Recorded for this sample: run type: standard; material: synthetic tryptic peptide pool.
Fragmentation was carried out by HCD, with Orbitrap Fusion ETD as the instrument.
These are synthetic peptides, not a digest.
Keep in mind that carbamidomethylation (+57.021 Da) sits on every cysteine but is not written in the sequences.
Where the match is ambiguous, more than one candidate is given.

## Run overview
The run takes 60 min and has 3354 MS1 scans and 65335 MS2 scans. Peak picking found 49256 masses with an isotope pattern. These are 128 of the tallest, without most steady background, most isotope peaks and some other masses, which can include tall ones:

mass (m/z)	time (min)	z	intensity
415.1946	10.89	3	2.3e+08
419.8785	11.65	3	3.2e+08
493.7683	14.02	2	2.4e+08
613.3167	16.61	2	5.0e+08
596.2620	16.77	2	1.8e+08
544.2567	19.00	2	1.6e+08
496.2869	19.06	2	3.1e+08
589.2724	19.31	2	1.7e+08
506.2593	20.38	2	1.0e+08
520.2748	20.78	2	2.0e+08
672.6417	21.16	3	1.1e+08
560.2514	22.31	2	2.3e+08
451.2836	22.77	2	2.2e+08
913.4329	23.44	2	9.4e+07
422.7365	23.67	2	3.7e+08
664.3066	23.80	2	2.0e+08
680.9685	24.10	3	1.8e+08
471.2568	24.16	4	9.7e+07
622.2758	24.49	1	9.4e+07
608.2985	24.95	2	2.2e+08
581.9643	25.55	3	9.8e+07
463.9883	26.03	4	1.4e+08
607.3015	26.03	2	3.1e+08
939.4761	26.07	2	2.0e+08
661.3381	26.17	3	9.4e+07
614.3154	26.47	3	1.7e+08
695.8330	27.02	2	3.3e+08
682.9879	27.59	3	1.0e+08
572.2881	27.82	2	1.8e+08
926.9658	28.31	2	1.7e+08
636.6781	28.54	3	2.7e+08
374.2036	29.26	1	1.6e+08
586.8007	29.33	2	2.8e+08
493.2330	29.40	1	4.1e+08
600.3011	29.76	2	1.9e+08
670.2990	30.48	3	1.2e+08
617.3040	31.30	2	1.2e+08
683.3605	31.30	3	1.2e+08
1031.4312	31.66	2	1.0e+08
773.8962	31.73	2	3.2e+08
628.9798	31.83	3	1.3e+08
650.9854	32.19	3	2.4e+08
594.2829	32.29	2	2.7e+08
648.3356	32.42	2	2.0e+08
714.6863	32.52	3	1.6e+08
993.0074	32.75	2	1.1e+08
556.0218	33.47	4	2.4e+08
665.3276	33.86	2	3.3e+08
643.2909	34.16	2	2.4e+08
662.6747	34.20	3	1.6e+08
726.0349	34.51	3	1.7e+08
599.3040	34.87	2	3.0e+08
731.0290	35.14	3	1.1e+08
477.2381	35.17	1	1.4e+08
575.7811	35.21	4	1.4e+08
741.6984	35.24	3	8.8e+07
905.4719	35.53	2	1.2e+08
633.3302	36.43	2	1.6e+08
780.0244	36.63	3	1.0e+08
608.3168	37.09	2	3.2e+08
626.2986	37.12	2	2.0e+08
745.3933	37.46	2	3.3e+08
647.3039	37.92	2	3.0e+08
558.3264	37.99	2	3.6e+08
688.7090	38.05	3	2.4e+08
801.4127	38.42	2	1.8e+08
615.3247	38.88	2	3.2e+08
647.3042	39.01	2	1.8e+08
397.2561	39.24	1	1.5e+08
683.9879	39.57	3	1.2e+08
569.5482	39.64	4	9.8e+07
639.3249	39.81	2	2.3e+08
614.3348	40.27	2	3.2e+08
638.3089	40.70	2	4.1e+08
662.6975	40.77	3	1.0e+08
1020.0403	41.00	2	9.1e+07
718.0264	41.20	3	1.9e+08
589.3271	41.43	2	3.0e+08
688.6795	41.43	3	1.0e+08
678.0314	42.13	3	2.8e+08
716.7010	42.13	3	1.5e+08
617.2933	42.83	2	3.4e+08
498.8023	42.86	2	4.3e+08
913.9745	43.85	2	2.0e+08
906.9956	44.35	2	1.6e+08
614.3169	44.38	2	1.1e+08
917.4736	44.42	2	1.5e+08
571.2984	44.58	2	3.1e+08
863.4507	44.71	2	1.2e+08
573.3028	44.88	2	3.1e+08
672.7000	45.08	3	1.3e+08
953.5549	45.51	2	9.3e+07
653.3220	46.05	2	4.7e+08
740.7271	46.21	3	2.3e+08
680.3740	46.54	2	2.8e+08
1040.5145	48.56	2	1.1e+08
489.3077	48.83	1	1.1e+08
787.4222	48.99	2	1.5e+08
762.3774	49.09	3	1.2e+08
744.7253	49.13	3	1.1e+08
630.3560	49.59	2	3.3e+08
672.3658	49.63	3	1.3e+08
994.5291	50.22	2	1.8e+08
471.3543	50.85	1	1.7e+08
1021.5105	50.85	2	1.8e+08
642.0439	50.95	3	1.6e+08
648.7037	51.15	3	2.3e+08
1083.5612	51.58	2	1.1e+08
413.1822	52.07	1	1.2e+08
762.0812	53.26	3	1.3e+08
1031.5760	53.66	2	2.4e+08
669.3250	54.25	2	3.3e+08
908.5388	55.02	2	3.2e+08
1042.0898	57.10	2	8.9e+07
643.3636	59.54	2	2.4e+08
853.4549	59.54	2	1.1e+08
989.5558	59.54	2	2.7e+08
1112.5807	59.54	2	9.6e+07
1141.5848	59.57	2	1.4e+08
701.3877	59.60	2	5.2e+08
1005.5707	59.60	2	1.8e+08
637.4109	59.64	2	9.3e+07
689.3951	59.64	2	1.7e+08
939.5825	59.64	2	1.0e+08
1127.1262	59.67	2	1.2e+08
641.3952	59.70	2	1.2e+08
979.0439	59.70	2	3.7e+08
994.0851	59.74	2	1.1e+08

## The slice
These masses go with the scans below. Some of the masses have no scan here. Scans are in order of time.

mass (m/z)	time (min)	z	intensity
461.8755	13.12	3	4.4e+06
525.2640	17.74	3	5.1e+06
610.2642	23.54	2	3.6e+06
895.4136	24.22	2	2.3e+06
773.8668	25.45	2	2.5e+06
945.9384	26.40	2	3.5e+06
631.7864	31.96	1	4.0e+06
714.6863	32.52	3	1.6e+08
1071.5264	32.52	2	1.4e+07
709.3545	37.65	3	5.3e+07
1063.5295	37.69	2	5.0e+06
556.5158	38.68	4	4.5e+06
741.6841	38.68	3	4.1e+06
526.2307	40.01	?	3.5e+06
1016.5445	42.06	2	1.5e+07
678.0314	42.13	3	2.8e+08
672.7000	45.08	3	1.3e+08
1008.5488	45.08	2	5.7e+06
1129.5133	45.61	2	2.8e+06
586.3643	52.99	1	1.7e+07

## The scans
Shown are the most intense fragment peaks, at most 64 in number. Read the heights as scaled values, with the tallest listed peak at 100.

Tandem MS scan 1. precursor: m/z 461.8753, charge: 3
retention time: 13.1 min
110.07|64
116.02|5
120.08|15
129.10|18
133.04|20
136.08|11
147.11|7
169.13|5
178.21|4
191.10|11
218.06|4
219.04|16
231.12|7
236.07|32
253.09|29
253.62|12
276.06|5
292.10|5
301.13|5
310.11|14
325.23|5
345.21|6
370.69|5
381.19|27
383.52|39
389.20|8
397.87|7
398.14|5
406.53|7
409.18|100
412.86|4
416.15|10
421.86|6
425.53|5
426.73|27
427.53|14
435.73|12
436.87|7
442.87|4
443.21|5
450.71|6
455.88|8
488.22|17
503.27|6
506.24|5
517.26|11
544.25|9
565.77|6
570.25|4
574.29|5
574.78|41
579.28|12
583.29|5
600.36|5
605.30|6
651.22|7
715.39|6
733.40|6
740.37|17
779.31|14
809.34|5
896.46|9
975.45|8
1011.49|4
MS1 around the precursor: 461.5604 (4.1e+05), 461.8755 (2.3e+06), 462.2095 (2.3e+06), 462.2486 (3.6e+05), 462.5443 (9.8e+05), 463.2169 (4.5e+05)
Assigned peaks: y2 +CG 236.07, y5 +HYD 651.22, y6 +K 779.31, y8 +PV 975.45, y8++ 488.22, b2 +HD 253.09, b3 +G 310.11, b4 +V 409.18, b5 +P 506.24, b5++ 253.62, b6 +V 605.30, b7 +K 733.40, b8++ +H 435.73, b9++ +Y 517.26, b10++ +D 574.78, y2-H2O 218.06, b3-H2O 292.10, b7-H2O 715.39, b8-H2O++ 426.73, b10-H2O++ 565.77, a4 381.19, precursor-H2O+++ 455.88, internal-DC 276.06, internal-HY 301.13, internal-PVK 325.23, internal-HYD 416.15, internal-KHYD 544.25, internal-PVKHYD 740.37, immonium H 110.07, immonium C(cam) 133.04, immonium Y 136.08
Possible peptides: {"HDGVPVKHYDCG": "99%"}

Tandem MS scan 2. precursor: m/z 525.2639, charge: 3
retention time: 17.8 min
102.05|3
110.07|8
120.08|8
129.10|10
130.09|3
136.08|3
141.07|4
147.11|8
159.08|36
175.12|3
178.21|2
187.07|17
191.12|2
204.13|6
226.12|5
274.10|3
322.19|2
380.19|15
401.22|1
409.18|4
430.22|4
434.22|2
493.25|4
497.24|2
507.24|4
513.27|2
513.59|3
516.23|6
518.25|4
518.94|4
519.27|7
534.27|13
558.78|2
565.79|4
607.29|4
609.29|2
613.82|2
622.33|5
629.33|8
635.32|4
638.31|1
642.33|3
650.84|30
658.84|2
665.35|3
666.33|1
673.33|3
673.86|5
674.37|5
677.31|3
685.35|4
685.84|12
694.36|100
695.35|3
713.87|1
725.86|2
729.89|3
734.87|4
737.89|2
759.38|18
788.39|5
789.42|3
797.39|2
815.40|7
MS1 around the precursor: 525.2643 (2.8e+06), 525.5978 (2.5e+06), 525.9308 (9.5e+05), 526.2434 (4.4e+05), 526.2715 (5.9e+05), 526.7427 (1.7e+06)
Assigned peaks: no assignments
Possible peptides: unassigned

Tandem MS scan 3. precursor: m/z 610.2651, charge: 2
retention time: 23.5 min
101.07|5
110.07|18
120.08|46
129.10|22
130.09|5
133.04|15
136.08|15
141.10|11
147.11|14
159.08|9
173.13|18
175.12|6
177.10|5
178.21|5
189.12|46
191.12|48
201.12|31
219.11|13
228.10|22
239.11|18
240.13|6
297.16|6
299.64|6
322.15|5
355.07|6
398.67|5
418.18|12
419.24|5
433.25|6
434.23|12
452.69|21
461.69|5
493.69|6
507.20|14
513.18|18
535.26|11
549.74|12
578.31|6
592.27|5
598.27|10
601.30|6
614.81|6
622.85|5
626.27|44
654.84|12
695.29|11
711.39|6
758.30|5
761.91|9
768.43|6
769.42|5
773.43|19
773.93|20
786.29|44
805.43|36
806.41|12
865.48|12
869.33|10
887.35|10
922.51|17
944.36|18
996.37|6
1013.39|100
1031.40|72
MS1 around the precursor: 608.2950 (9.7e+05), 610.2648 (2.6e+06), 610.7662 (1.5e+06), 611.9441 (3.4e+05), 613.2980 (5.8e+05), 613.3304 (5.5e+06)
Assigned peaks: y2 +LG 189.12, y5 +TGS 434.23, b2 +TH 239.11, b4 +NC 513.18, b5 +L 626.27, b6 +C 786.29, b7 +T 887.35, b8 +G 944.36, b9 +S 1031.40, b7-H2O 869.33, b9-H2O 1013.39, b9-H2O++ 507.20, a5 598.27, a6 758.30, internal-TG 159.08, internal-SL-CO 173.13, internal-SL 201.12, immonium H 110.07, immonium C(cam) 133.04
Possible peptides: {"THNCLCTGSLG": "99%"}

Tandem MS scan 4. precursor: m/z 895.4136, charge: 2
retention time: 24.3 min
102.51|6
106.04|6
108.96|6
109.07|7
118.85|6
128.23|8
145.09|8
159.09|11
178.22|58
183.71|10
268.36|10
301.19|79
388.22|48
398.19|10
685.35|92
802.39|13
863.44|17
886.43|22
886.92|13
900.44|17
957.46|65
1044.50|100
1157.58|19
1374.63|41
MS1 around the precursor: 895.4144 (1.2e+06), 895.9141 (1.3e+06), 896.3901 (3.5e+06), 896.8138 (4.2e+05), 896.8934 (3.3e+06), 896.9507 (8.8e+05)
Assigned peaks: y3 +PGK 301.19, y4 +S 388.22, y7 +PAE 685.35, y10 +GGT 900.44, y11 +G 957.46, y12 +S 1044.50, y13 +L 1157.58, y15 +GC 1374.63, y17++ +TQ 802.39, b3-H2O 398.19, precursor-NH3++ 886.92, immonium W 159.09
Possible peptides: {"WTQGCLSGGGTPAESPGK": "99%"}

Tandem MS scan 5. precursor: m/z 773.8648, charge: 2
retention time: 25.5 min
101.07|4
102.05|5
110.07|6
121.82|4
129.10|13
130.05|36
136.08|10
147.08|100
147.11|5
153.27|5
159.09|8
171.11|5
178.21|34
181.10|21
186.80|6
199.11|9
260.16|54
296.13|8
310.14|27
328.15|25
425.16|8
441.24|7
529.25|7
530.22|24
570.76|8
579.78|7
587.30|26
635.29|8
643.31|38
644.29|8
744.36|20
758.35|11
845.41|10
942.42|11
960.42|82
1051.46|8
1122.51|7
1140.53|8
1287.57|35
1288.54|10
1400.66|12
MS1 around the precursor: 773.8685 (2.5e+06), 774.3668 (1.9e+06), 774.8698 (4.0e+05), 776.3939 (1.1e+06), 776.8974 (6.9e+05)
Assigned peaks: y1 +Q 147.08, y2 +I 260.16, y5 +PTE 587.30, b5 530.22, b6 +I 643.31, b7 +T 744.36, b8 +T 845.41, b9 +D 960.42, b10++ +P 529.25, b11++ +T 579.78, b12 +E 1287.57, b12++ 644.29, b13 +I 1400.66, y1-NH3 130.05, b9-H2O 942.42, b11-H2O 1140.53, b11-H2O++ 570.76, b12-H2O++ 635.29, internal-PT-CO 171.11, internal-PT-H2O 181.10, internal-PT 199.11, internal-PTE-H2O 310.14, internal-PTE 328.15, internal-PTEI 441.24, immonium Q 101.07, immonium E 102.05
Possible peptides: {"NDKGDITTDPTEIQ": "99%"}

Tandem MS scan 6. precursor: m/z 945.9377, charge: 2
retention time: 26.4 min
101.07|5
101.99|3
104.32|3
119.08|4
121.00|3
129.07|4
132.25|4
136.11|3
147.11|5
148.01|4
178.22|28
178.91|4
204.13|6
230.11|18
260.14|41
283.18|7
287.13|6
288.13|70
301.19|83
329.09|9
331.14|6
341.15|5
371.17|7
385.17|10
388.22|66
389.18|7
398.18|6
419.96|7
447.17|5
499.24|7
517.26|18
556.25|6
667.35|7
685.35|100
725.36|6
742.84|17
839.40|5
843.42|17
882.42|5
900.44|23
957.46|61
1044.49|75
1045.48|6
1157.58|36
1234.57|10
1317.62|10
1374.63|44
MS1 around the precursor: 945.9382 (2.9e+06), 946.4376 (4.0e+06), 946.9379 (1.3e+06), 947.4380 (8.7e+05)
Compared with scan 4, this peptide measures about 101.05 Da heavier. Recurring here: that scan's y3, y4, y7, y10, y11, y12 and y13.
Assigned peaks: y1 +K 147.11, y2 +G 204.13, y3 +P 301.19, y4 +S 388.22, y5 +E 517.26, y7 +PA 685.35, y9 +GT 843.42, y10 +G 900.44, y11 +G 957.46, y12 +S 1044.49, y13 +L 1157.58, y14 +C 1317.62, b2 +TW 288.13, b3 +T 389.18, y3-H2O 283.18, y10-H2O 882.42, y16-H2O++ 742.84, b3-H2O 371.17, b5-H2O 556.25, a2 260.14, internal-TQ 230.11, internal-TQG 287.13, internal-GCL 331.14, internal-PAES 385.17, internal-TQGC 447.17, immonium Q 101.07
Possible peptides: {"TWTQGCLSGGGTPAESPGK": "99%"}

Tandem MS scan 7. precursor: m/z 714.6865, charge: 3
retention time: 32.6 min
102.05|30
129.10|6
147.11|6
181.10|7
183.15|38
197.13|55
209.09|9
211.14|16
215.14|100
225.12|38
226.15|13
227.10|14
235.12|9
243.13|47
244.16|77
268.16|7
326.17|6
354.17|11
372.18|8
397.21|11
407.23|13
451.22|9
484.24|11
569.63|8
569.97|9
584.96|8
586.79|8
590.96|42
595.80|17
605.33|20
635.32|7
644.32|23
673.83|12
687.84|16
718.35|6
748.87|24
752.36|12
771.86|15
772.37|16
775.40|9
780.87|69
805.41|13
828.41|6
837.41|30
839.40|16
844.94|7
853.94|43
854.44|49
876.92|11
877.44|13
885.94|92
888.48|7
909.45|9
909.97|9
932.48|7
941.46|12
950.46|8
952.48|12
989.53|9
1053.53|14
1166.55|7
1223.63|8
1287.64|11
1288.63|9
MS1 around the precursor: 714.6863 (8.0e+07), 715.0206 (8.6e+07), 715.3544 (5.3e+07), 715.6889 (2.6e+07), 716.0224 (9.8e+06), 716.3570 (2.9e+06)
Assigned peaks: y1 +K 147.11, y2 +P 244.16, y3 +Y 407.23, y5 +PT 605.33, y6 +M[+15.9949] 752.36, y7 +S 839.40, y9 +TL 1053.53, y11 +PH 1287.64, y11++ 644.32, y12++ +S 687.84, y14++ +GE 780.87, y15++ +L 837.41, y16++ +P 885.94, y16+++ 590.96, y17++ +E 950.46, b2 +EL 243.13, b3 +E 372.18, y1-H2O 129.10, y2-H2O 226.15, y7-CH4SO 775.40, y8-CH4SO 888.48, y9-CH4SO 989.53, y11-CH4SO 1223.63, y11-H2O++ 635.32, y14-CH4SO++ 748.87, y14-H2O++ 771.86, y15-CH4SO++ 805.41, y15-H2O++ 828.41, y16-CH4SO++ 853.94, y17-H2O++ 941.46, b2-H2O 225.12, b3-H2O 354.17, b4-H2O 451.22, a1 102.05, a2 215.14, internal-PL-CO 183.15, internal-EP-H2O 209.09, internal-PL 211.14, internal-EP 227.10, internal-PH 235.12, internal-PLG 268.16, internal-EPLG 397.21, internal-PLGES 484.24, y14-H2O++ isotope 772.37, y16-CH4SO++ isotope 854.44, y11 isotope 1288.63
Possible peptides: {"ELEPLGESPHTLSM[+15.9949]PTYPK": "99%"}

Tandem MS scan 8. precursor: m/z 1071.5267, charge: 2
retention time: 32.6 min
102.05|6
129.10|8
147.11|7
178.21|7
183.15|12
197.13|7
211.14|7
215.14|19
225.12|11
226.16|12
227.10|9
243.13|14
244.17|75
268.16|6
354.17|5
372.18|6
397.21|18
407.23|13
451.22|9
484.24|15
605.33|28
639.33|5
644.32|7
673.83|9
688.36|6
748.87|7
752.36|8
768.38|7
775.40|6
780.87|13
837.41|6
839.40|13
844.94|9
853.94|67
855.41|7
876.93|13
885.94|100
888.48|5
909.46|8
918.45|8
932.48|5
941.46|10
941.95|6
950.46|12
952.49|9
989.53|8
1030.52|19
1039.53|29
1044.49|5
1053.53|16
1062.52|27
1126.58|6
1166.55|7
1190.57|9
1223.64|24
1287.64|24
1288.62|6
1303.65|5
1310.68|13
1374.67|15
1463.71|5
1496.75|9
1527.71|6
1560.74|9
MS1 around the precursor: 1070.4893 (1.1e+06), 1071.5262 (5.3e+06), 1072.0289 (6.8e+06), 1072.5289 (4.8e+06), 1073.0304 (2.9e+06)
The same neutral mass as scan 7, in a different charge state and at about the same time. Recurring here: scan 7's y7, y9, y11, y11++, y14++, y15++, y16++ and y17++.
Assigned peaks: y1 +K 147.11, y2 +P 244.17, y3 +Y 407.23, y5 +PT 605.33, y6 +M[+15.9949] 752.36, y7 +S 839.40, y9 +TL 1053.53, y11 +PH 1287.64, y11++ 644.32, y12 +S 1374.67, y14 +GE 1560.74, y14++ 780.87, y15++ +L 837.41, y16++ +P 885.94, y17++ +E 950.46, b2 +EL 243.13, b3 +E 372.18, b6 +PLG 639.33, b7 +E 768.38, b8 +S 855.41, b11 +PHT 1190.57, b12 +L 1303.65, y1-H2O 129.10, y2-H2O 226.16, y6-CH4SO 688.36, y7-CH4SO 775.40, y8-CH4SO 888.48, y9-CH4SO 989.53, y10-CH4SO 1126.58, y11-CH4SO 1223.64, y12-CH4SO 1310.68, y14-CH4SO 1496.75, y14-CH4SO++ 748.87, y16-CH4SO++ 853.94, y16-H2O++ 876.93, y17-CH4SO++ 918.45, y17-H2O++ 941.46, y17-NH3++ 941.95, b2-H2O 225.12, b3-H2O 354.17, b4-H2O 451.22, a1 102.05, a2 215.14, precursor-CH4SO++ 1039.53, precursor-H2O++ 1062.52, internal-PL-CO 183.15, internal-PL 211.14, internal-EP 227.10, internal-PLG 268.16, internal-EPLG 397.21, internal-PLGES 484.24, y11 isotope 1288.62
Possible peptides: {"ELEPLGESPHTLSM[+15.9949]PTYPK": "99%"}

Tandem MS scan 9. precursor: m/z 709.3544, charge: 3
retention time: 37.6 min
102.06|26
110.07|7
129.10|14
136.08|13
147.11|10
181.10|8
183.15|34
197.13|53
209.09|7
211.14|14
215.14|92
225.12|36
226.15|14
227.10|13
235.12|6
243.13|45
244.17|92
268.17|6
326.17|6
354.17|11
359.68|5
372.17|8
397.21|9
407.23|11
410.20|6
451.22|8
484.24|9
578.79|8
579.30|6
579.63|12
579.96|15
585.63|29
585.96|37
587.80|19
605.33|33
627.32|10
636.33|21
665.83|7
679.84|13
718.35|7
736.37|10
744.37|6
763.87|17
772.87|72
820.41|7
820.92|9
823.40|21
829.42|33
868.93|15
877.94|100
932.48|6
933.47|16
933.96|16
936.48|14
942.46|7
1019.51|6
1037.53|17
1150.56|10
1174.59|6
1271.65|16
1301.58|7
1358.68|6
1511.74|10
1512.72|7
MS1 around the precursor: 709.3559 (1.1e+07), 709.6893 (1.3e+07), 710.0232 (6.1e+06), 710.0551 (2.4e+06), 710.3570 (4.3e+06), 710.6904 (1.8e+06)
Relative to scan 7, the neutral mass is about 16.00 Da lighter. The peaks in common include scan 7's b2, b3, y1, y2, y3 and y5. Shifted by that mass, divided by the ion's charge: that scan's y6 to 736.37, y7 to 823.40, y9 to 1037.53, y11 to 1271.65, y11++ to 636.33.
Assigned peaks: y1 +K 147.11, y2 +P 244.17, y3 +Y 407.23, y5 +PT 605.33, y6 +M 736.37, y7 +S 823.40, y8 +L 936.48, y9 +T 1037.53, y10 +H 1174.59, y10++ 587.80, y11 +P 1271.65, y11++ 636.33, y12 +S 1358.68, y12++ 679.84, y13++ +E 744.37, y14++ +G 772.87, y15++ +L 829.42, y16++ +P 877.94, y16+++ 585.63, y17++ +E 942.46, b2 +EL 243.13, b3 +E 372.17, y1-H2O 129.10, y2-H2O 226.15, y10-H2O++ 578.79, y11-H2O++ 627.32, y14-H2O++ 763.87, y15-H2O++ 820.41, y16-H2O++ 868.93, y17-NH3++ 933.96, b2-H2O 225.12, b3-H2O 354.17, b4-H2O 451.22, a1 102.06, a2 215.14, internal-PL-CO 183.15, internal-EP-H2O 209.09, internal-PL 211.14, internal-EP 227.10, internal-PH 235.12, internal-PLG 268.17, internal-EPLG 397.21, internal-PLGES 484.24, immonium H 110.07, immonium Y 136.08, y10-H2O++ isotope 579.30, y16+++ isotope 585.96, y15-H2O++ isotope 820.92
Possible peptides: {"ELEPLGESPHTLSMPTYPK": "99%"}

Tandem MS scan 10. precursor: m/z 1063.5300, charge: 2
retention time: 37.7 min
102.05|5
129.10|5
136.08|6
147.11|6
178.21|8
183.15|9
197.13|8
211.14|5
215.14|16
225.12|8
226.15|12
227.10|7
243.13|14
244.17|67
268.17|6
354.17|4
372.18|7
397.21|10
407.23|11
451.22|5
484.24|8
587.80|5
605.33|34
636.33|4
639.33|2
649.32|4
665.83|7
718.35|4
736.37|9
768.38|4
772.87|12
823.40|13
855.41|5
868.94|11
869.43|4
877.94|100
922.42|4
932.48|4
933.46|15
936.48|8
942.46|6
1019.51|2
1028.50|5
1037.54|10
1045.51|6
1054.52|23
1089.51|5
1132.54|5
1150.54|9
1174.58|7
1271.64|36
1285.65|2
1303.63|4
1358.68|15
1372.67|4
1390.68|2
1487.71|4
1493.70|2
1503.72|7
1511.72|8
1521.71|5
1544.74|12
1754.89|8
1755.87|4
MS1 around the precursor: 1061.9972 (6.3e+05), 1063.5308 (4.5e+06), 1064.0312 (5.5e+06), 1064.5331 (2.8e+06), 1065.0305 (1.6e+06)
The same neutral mass as scan 9, at another charge and at about the same time. The peaks in common include that scan's y10, y10++, y11, y11++, y12, y14++, y16++ and y17++.
Assigned peaks: y1 +K 147.11, y2 +P 244.17, y3 +Y 407.23, y5 +PT 605.33, y6 +M 736.37, y7 +S 823.40, y8 +L 936.48, y9 +T 1037.54, y10 +H 1174.58, y10++ 587.80, y11 +P 1271.64, y11++ 636.33, y12 +S 1358.68, y13 +E 1487.71, y14 +G 1544.74, y14++ 772.87, y16 +PL 1754.89, y16++ 877.94, y17++ +E 942.46, b2 +EL 243.13, b3 +E 372.18, b6 +PLG 639.33, b7 +E 768.38, b8 +S 855.41, b10 +PH 1089.51, b13 +TLS 1390.68, b14 +M 1521.71, y1-H2O 129.10, y2-H2O 226.15, y6-H2O 718.35, y9-H2O 1019.51, y16-H2O++ 868.94, y16-NH3++ 869.43, y17-H2O++ 933.46, b2-H2O 225.12, b3-H2O 354.17, b4-H2O 451.22, b12-H2O 1285.65, b13-H2O 1372.67, b14-H2O 1503.72, a1 102.05, a2 215.14, precursor-H2O++ 1054.52, internal-PL-CO 183.15, internal-PL 211.14, internal-EP 227.10, internal-PLG 268.17, internal-EPLG 397.21, internal-PLGES 484.24, immonium Y 136.08, y16 isotope 1755.87
Possible peptides: {"ELEPLGESPHTLSMPTYPK": "99%"}

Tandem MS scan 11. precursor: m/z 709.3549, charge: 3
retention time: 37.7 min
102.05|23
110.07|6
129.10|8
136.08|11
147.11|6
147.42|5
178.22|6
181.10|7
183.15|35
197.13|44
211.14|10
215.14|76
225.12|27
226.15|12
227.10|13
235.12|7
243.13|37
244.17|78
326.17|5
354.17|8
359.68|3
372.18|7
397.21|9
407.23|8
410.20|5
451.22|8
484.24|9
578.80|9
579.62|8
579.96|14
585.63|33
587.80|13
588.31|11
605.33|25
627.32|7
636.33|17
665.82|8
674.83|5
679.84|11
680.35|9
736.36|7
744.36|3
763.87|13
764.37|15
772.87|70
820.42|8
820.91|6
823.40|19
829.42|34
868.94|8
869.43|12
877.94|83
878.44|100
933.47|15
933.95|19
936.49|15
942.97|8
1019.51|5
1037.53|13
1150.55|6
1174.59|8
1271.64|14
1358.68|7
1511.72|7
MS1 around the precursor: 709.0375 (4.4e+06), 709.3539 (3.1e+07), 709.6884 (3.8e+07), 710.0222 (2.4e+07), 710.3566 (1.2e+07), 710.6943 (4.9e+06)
The same precursor as scan 9 and at about the same time. The peaks in common include scan 9's y11++, y12, y12++, y13++, y14++, y15++, y16++ and y16+++.
Assigned peaks: y1 +K 147.11, y2 +P 244.17, y3 +Y 407.23, y5 +PT 605.33, y6 +M 736.36, y7 +S 823.40, y8 +L 936.49, y9 +T 1037.53, y10 +H 1174.59, y10++ 587.80, y11 +P 1271.64, y11++ 636.33, y12 +S 1358.68, y12++ 679.84, y13++ +E 744.36, y14++ +G 772.87, y15++ +L 829.42, y16++ +P 877.94, y16+++ 585.63, b2 +EL 243.13, b3 +E 372.18, y1-H2O 129.10, y2-H2O 226.15, y5-NH3 588.31, y6-H2O++ 359.68, y9-H2O 1019.51, y10-H2O++ 578.80, y11-H2O++ 627.32, y14-H2O++ 763.87, y14-NH3++ 764.37, y15-H2O++ 820.42, y15-NH3++ 820.91, y16-H2O++ 868.94, y16-NH3++ 869.43, y17-H2O++ 933.47, y17-NH3++ 933.95, b2-H2O 225.12, b3-H2O 354.17, b4-H2O 451.22, a1 102.05, a2 215.14, internal-PL-CO 183.15, internal-PL 211.14, internal-EP 227.10, internal-PH 235.12, internal-EPLG 397.21, internal-PLGES 484.24, immonium H 110.07, immonium Y 136.08, y12++ isotope 680.35, y16++ isotope 878.44
Possible peptides: {"ELEPLGESPHTLSMPTYPK": "99%"}

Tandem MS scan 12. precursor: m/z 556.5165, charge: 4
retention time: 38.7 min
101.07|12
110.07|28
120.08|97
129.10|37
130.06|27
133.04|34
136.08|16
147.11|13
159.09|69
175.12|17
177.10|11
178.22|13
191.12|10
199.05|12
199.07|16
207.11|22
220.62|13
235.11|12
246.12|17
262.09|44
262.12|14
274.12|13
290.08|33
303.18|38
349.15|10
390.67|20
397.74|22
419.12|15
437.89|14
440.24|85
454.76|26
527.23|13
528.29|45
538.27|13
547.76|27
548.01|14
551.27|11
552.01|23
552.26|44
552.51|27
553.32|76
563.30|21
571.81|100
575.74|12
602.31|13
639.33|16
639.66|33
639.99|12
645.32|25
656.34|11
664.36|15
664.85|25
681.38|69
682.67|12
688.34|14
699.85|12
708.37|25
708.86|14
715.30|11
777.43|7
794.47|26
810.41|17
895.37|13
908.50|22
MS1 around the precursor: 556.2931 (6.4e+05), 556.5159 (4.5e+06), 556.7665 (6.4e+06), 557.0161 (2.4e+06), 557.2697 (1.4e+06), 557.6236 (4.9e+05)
Assigned peaks: y1 +R 175.12, y2 +Q 303.18, y3 +H 440.24, y3++ 220.62, y4 +I 553.32, y5 +Q 681.38, y6 +L 794.47, y6++ 397.74, y7 +N 908.50, y7++ 454.76, y8++ +F 528.29, y9++ +S 571.81, y10++ +W 664.85, y11++ +S 708.37, y13++ +GF 810.41, y15+++ +GK 602.31, b3 +EEC 419.12, b8 895.37, b12++ 715.30, y5-NH3 664.36, y9-NH3++ 563.30, y10-NH3++ 656.34, y11-NH3++ 699.85, b10-H2O++ 575.74, precursor-H2O++++ 552.01, precursor-NH3++++ 552.26, internal-FS-CO 207.11, internal-FS 235.11, internal-SW-CO 246.12, internal-EC-CO 262.09, internal-FN 262.12, internal-SW 274.12, internal-EC 290.08, internal-SFN 349.15, immonium Q 101.07, immonium H 110.07, immonium F 120.08, immonium C(cam) 133.04, immonium W 159.09, precursor-NH3++++ isotope 552.51, y11++ isotope 708.86
Possible peptides: {"EECGKGFSWSFNLQIHQR": "99%"}

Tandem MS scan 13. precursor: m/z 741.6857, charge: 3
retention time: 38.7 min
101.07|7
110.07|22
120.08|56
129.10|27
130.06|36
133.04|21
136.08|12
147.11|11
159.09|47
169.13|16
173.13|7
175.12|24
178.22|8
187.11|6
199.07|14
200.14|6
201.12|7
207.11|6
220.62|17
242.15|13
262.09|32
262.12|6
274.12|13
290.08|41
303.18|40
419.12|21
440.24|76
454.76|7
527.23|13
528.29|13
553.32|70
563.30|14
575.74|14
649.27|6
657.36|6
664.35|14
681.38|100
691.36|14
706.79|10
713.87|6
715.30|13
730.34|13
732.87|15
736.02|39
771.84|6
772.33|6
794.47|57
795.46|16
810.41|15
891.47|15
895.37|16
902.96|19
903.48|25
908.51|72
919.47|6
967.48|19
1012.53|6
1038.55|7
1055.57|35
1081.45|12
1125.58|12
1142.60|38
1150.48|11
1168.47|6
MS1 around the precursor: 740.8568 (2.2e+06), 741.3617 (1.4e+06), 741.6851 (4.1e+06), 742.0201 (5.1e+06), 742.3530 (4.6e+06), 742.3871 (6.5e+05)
The same neutral mass as scan 12, at another charge and at about the same time. The peaks in common include scan 12's y3++, y4, y5, y6, y7, y7++, y8++ and y13++.
Assigned peaks: y1 +R 175.12, y2 +Q 303.18, y3 +H 440.24, y3++ 220.62, y4 +I 553.32, y5 +Q 681.38, y6 +L 794.47, y7 +N 908.51, y7++ 454.76, y8 +F 1055.57, y8++ 528.29, y9 +S 1142.60, y13++ 810.41, y15++ +GK 902.96, b3 +EEC 419.12, b8 895.37, b9 +W 1081.45, b10 +S 1168.47, b12++ +FN 715.30, b13++ +L 771.84, y5-NH3 664.35, y7-NH3 891.47, y8-NH3 1038.55, y9-NH3 1125.58, b10-H2O++ 575.74, b11-H2O++ 649.27, b12-NH3++ 706.79, precursor-NH3+++ 736.02, internal-LQ 242.15, internal-EC-CO 262.09, internal-FN 262.12, internal-SW 274.12, internal-EC 290.08, immonium Q 101.07, immonium H 110.07, immonium F 120.08, immonium C(cam) 133.04, immonium W 159.09, b13++ isotope 772.33, y6 isotope 795.46
Possible peptides: {"EECGKGFSWSFNLQIHQR": "98%"}

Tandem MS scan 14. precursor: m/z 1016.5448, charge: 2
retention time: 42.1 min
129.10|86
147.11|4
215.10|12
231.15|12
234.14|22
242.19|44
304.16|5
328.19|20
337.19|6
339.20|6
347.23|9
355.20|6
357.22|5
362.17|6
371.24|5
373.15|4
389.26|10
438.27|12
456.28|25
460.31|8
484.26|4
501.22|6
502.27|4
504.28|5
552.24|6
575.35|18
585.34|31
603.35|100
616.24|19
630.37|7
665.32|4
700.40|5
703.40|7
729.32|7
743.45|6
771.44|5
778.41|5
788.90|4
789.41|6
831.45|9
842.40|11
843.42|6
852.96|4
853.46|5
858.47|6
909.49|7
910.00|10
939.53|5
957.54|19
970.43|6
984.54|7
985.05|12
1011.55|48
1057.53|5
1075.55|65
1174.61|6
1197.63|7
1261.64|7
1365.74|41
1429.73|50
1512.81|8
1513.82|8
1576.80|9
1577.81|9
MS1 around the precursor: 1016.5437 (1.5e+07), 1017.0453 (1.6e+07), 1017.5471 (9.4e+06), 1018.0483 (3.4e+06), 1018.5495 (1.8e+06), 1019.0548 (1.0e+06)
Assigned peaks: y1 +K 147.11, y2 +S 234.14, y3 +I 347.23, y4 +L 460.31, y6 +QD 703.40, y8 +GA 831.45, y10 +PM[+15.9949] 1075.55, y11 +V 1174.61, y12 +S 1261.64, y14 +PA 1429.73, y15 +F 1576.80, y15++ 788.90, y16++ +K 852.96, y17++ +L 909.49, b2 +VD 215.10, b3 +L 328.19, b4 +K 456.28, b5 +F 603.35, b6 +P 700.40, b7 +A 771.44, b8 +S 858.47, b9 +V 957.54, y1-H2O 129.10, y10-CH4SO 1011.55, y10-H2O 1057.53, y12-CH4SO 1197.63, y14-CH4SO 1365.74, y15-CH4SO 1512.81, b4-H2O 438.27, b5-H2O 585.34, b9-H2O 939.53, a5 575.35, a7 743.45, precursor-CH4SO++ 984.54, internal-LK 242.19, internal-PASV 355.20, internal-DLK 357.22, internal-PM[+15.9949]GA 373.15, internal-LKF 389.26, internal-PM[+15.9949]GAQ 501.22, internal-DLKF 504.28, internal-PM[+15.9949]GAQD 616.24, y15++ isotope 789.41, y16++ isotope 853.46, y17++ isotope 910.00, precursor-CH4SO++ isotope 985.05, y15-CH4SO isotope 1513.82, y15 isotope 1577.81
Possible peptides: {"VDLKFPASVPM[+15.9949]GAQDLISK": "99%"}

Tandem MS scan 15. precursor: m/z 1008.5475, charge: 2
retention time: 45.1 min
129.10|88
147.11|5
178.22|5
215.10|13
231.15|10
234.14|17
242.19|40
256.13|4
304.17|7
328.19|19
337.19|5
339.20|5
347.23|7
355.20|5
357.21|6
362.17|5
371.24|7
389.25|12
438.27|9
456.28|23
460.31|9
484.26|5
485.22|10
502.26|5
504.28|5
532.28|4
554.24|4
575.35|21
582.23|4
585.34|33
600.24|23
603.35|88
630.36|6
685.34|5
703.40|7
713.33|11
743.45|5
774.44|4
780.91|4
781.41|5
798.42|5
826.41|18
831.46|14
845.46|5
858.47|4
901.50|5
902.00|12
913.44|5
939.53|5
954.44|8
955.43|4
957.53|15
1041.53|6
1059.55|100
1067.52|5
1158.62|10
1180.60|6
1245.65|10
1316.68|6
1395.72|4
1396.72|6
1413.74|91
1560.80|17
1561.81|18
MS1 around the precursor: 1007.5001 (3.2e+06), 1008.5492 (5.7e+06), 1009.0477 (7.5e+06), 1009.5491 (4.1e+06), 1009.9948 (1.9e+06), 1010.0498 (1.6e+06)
Compared with scan 14, this peptide measures about 15.99 Da lighter. The peaks in common include scan 14's b8, b9, y1, y2, y3, y4, y6 and y8. Shifted by that mass: that scan's y10 to 1059.55, y11 to 1158.62, y12 to 1245.65, y14 to 1413.74, y15 to 1560.80.
Assigned peaks: y1 +K 147.11, y2 +S 234.14, y3 +I 347.23, y4 +L 460.31, y6 +QD 703.40, y7 +A 774.44, y8 +G 831.46, y10 +PM 1059.55, y11 +V 1158.62, y12 +S 1245.65, y13 +A 1316.68, y14 +P 1413.74, y15 +F 1560.80, y15++ 780.91, y17++ +LK 901.50, b2 +VD 215.10, b3 +L 328.19, b4 +K 456.28, b5 +F 603.35, b8 +PAS 858.47, b9 +V 957.53, y1-H2O 129.10, y10-H2O 1041.53, y14-H2O 1395.72, y14-NH3 1396.72, b4-H2O 438.27, b5-H2O 585.34, b9-H2O 939.53, a5 575.35, internal-LK 242.19, internal-PAS 256.13, internal-PASV 355.20, internal-DLK 357.21, internal-LKF 389.25, internal-PMGAQ 485.22, internal-DLKF 504.28, internal-PMGAQD 600.24, y15++ isotope 781.41, y15 isotope 1561.81
Possible peptides: {"VDLKFPASVPMGAQDLISK": "99%"}

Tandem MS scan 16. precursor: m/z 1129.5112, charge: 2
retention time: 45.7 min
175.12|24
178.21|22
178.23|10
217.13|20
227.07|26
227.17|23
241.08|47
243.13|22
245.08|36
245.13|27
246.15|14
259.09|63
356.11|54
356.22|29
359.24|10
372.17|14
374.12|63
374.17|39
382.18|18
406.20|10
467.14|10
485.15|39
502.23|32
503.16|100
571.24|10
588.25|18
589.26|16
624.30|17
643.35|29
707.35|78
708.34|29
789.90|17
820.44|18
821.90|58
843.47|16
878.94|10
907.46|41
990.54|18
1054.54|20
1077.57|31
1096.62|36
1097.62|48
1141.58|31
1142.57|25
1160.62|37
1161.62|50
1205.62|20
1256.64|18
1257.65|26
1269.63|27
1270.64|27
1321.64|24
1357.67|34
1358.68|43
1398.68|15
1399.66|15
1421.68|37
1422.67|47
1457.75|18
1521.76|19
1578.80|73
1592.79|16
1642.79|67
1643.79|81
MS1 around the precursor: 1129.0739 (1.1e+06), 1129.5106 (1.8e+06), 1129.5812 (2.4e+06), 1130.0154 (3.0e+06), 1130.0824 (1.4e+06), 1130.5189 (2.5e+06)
Assigned peaks: y1 +R 175.12, y6 707.35, y7 +I 820.44, y8 +S 907.46, y9 +F 1054.54, y10 +S 1141.58, y11 +Q 1269.63, y12 +E 1398.68, y14 +PF 1642.79, y14++ 821.90, b2 +ED 245.08, b3 +E 374.12, b4 +E 503.16, y6-CH4SO 643.35, y8-CH4SO 843.47, y9-CH4SO 990.54, y10-CH4SO 1077.57, y11-CH4SO 1205.62, y14-CH4SO 1578.80, y14-CH4SO++ 789.90, b2-H2O 227.07, b3-H2O 356.11, b4-H2O 485.15, internal-EEI 372.17, internal-PFE 374.17, internal-PFEQ 502.23, internal-PFEQS 589.26, y6 isotope 708.34, y11 isotope 1270.64, y12 isotope 1399.66, y14 isotope 1643.79
Possible peptides: {"EDEEIPFEQSFSIGM[+15.9949]SQIR": "90%"}
Further peaks fit a co-eluting peptide: ILEYFAVTCPM[+15.9949]TQSLQIAR [z=2] - b2 227.17, y2 246.15, b3 356.22, y3 359.24, y10 1160.62, y12 1421.68

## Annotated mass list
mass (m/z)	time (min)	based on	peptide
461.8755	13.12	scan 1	HDGVPVKHYDCG
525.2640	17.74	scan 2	unknown
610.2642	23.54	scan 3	THNCLCTGSLG
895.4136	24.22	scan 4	WTQGCLSGGGTPAESPGK
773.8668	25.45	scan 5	NDKGDITTDPTEIQ
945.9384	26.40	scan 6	TWTQGCLSGGGTPAESPGK
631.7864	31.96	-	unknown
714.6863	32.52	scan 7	ELEPLGESPHTLSM[+15.9949]PTYPK
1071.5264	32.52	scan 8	ELEPLGESPHTLSM[+15.9949]PTYPK
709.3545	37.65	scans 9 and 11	ELEPLGESPHTLSMPTYPK
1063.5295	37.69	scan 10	ELEPLGESPHTLSMPTYPK
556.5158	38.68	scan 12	EECGKGFSWSFNLQIHQR
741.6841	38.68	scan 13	EECGKGFSWSFNLQIHQR
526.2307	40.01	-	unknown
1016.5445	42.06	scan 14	VDLKFPASVPM[+15.9949]GAQDLISK
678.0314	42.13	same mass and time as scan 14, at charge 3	VDLKFPASVPM[+15.9949]GAQDLISK
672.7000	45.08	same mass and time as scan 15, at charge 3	VDLKFPASVPMGAQDLISK
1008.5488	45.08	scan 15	VDLKFPASVPMGAQDLISK
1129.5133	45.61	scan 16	EDEEIPFEQSFSIGM[+15.9949]SQIR
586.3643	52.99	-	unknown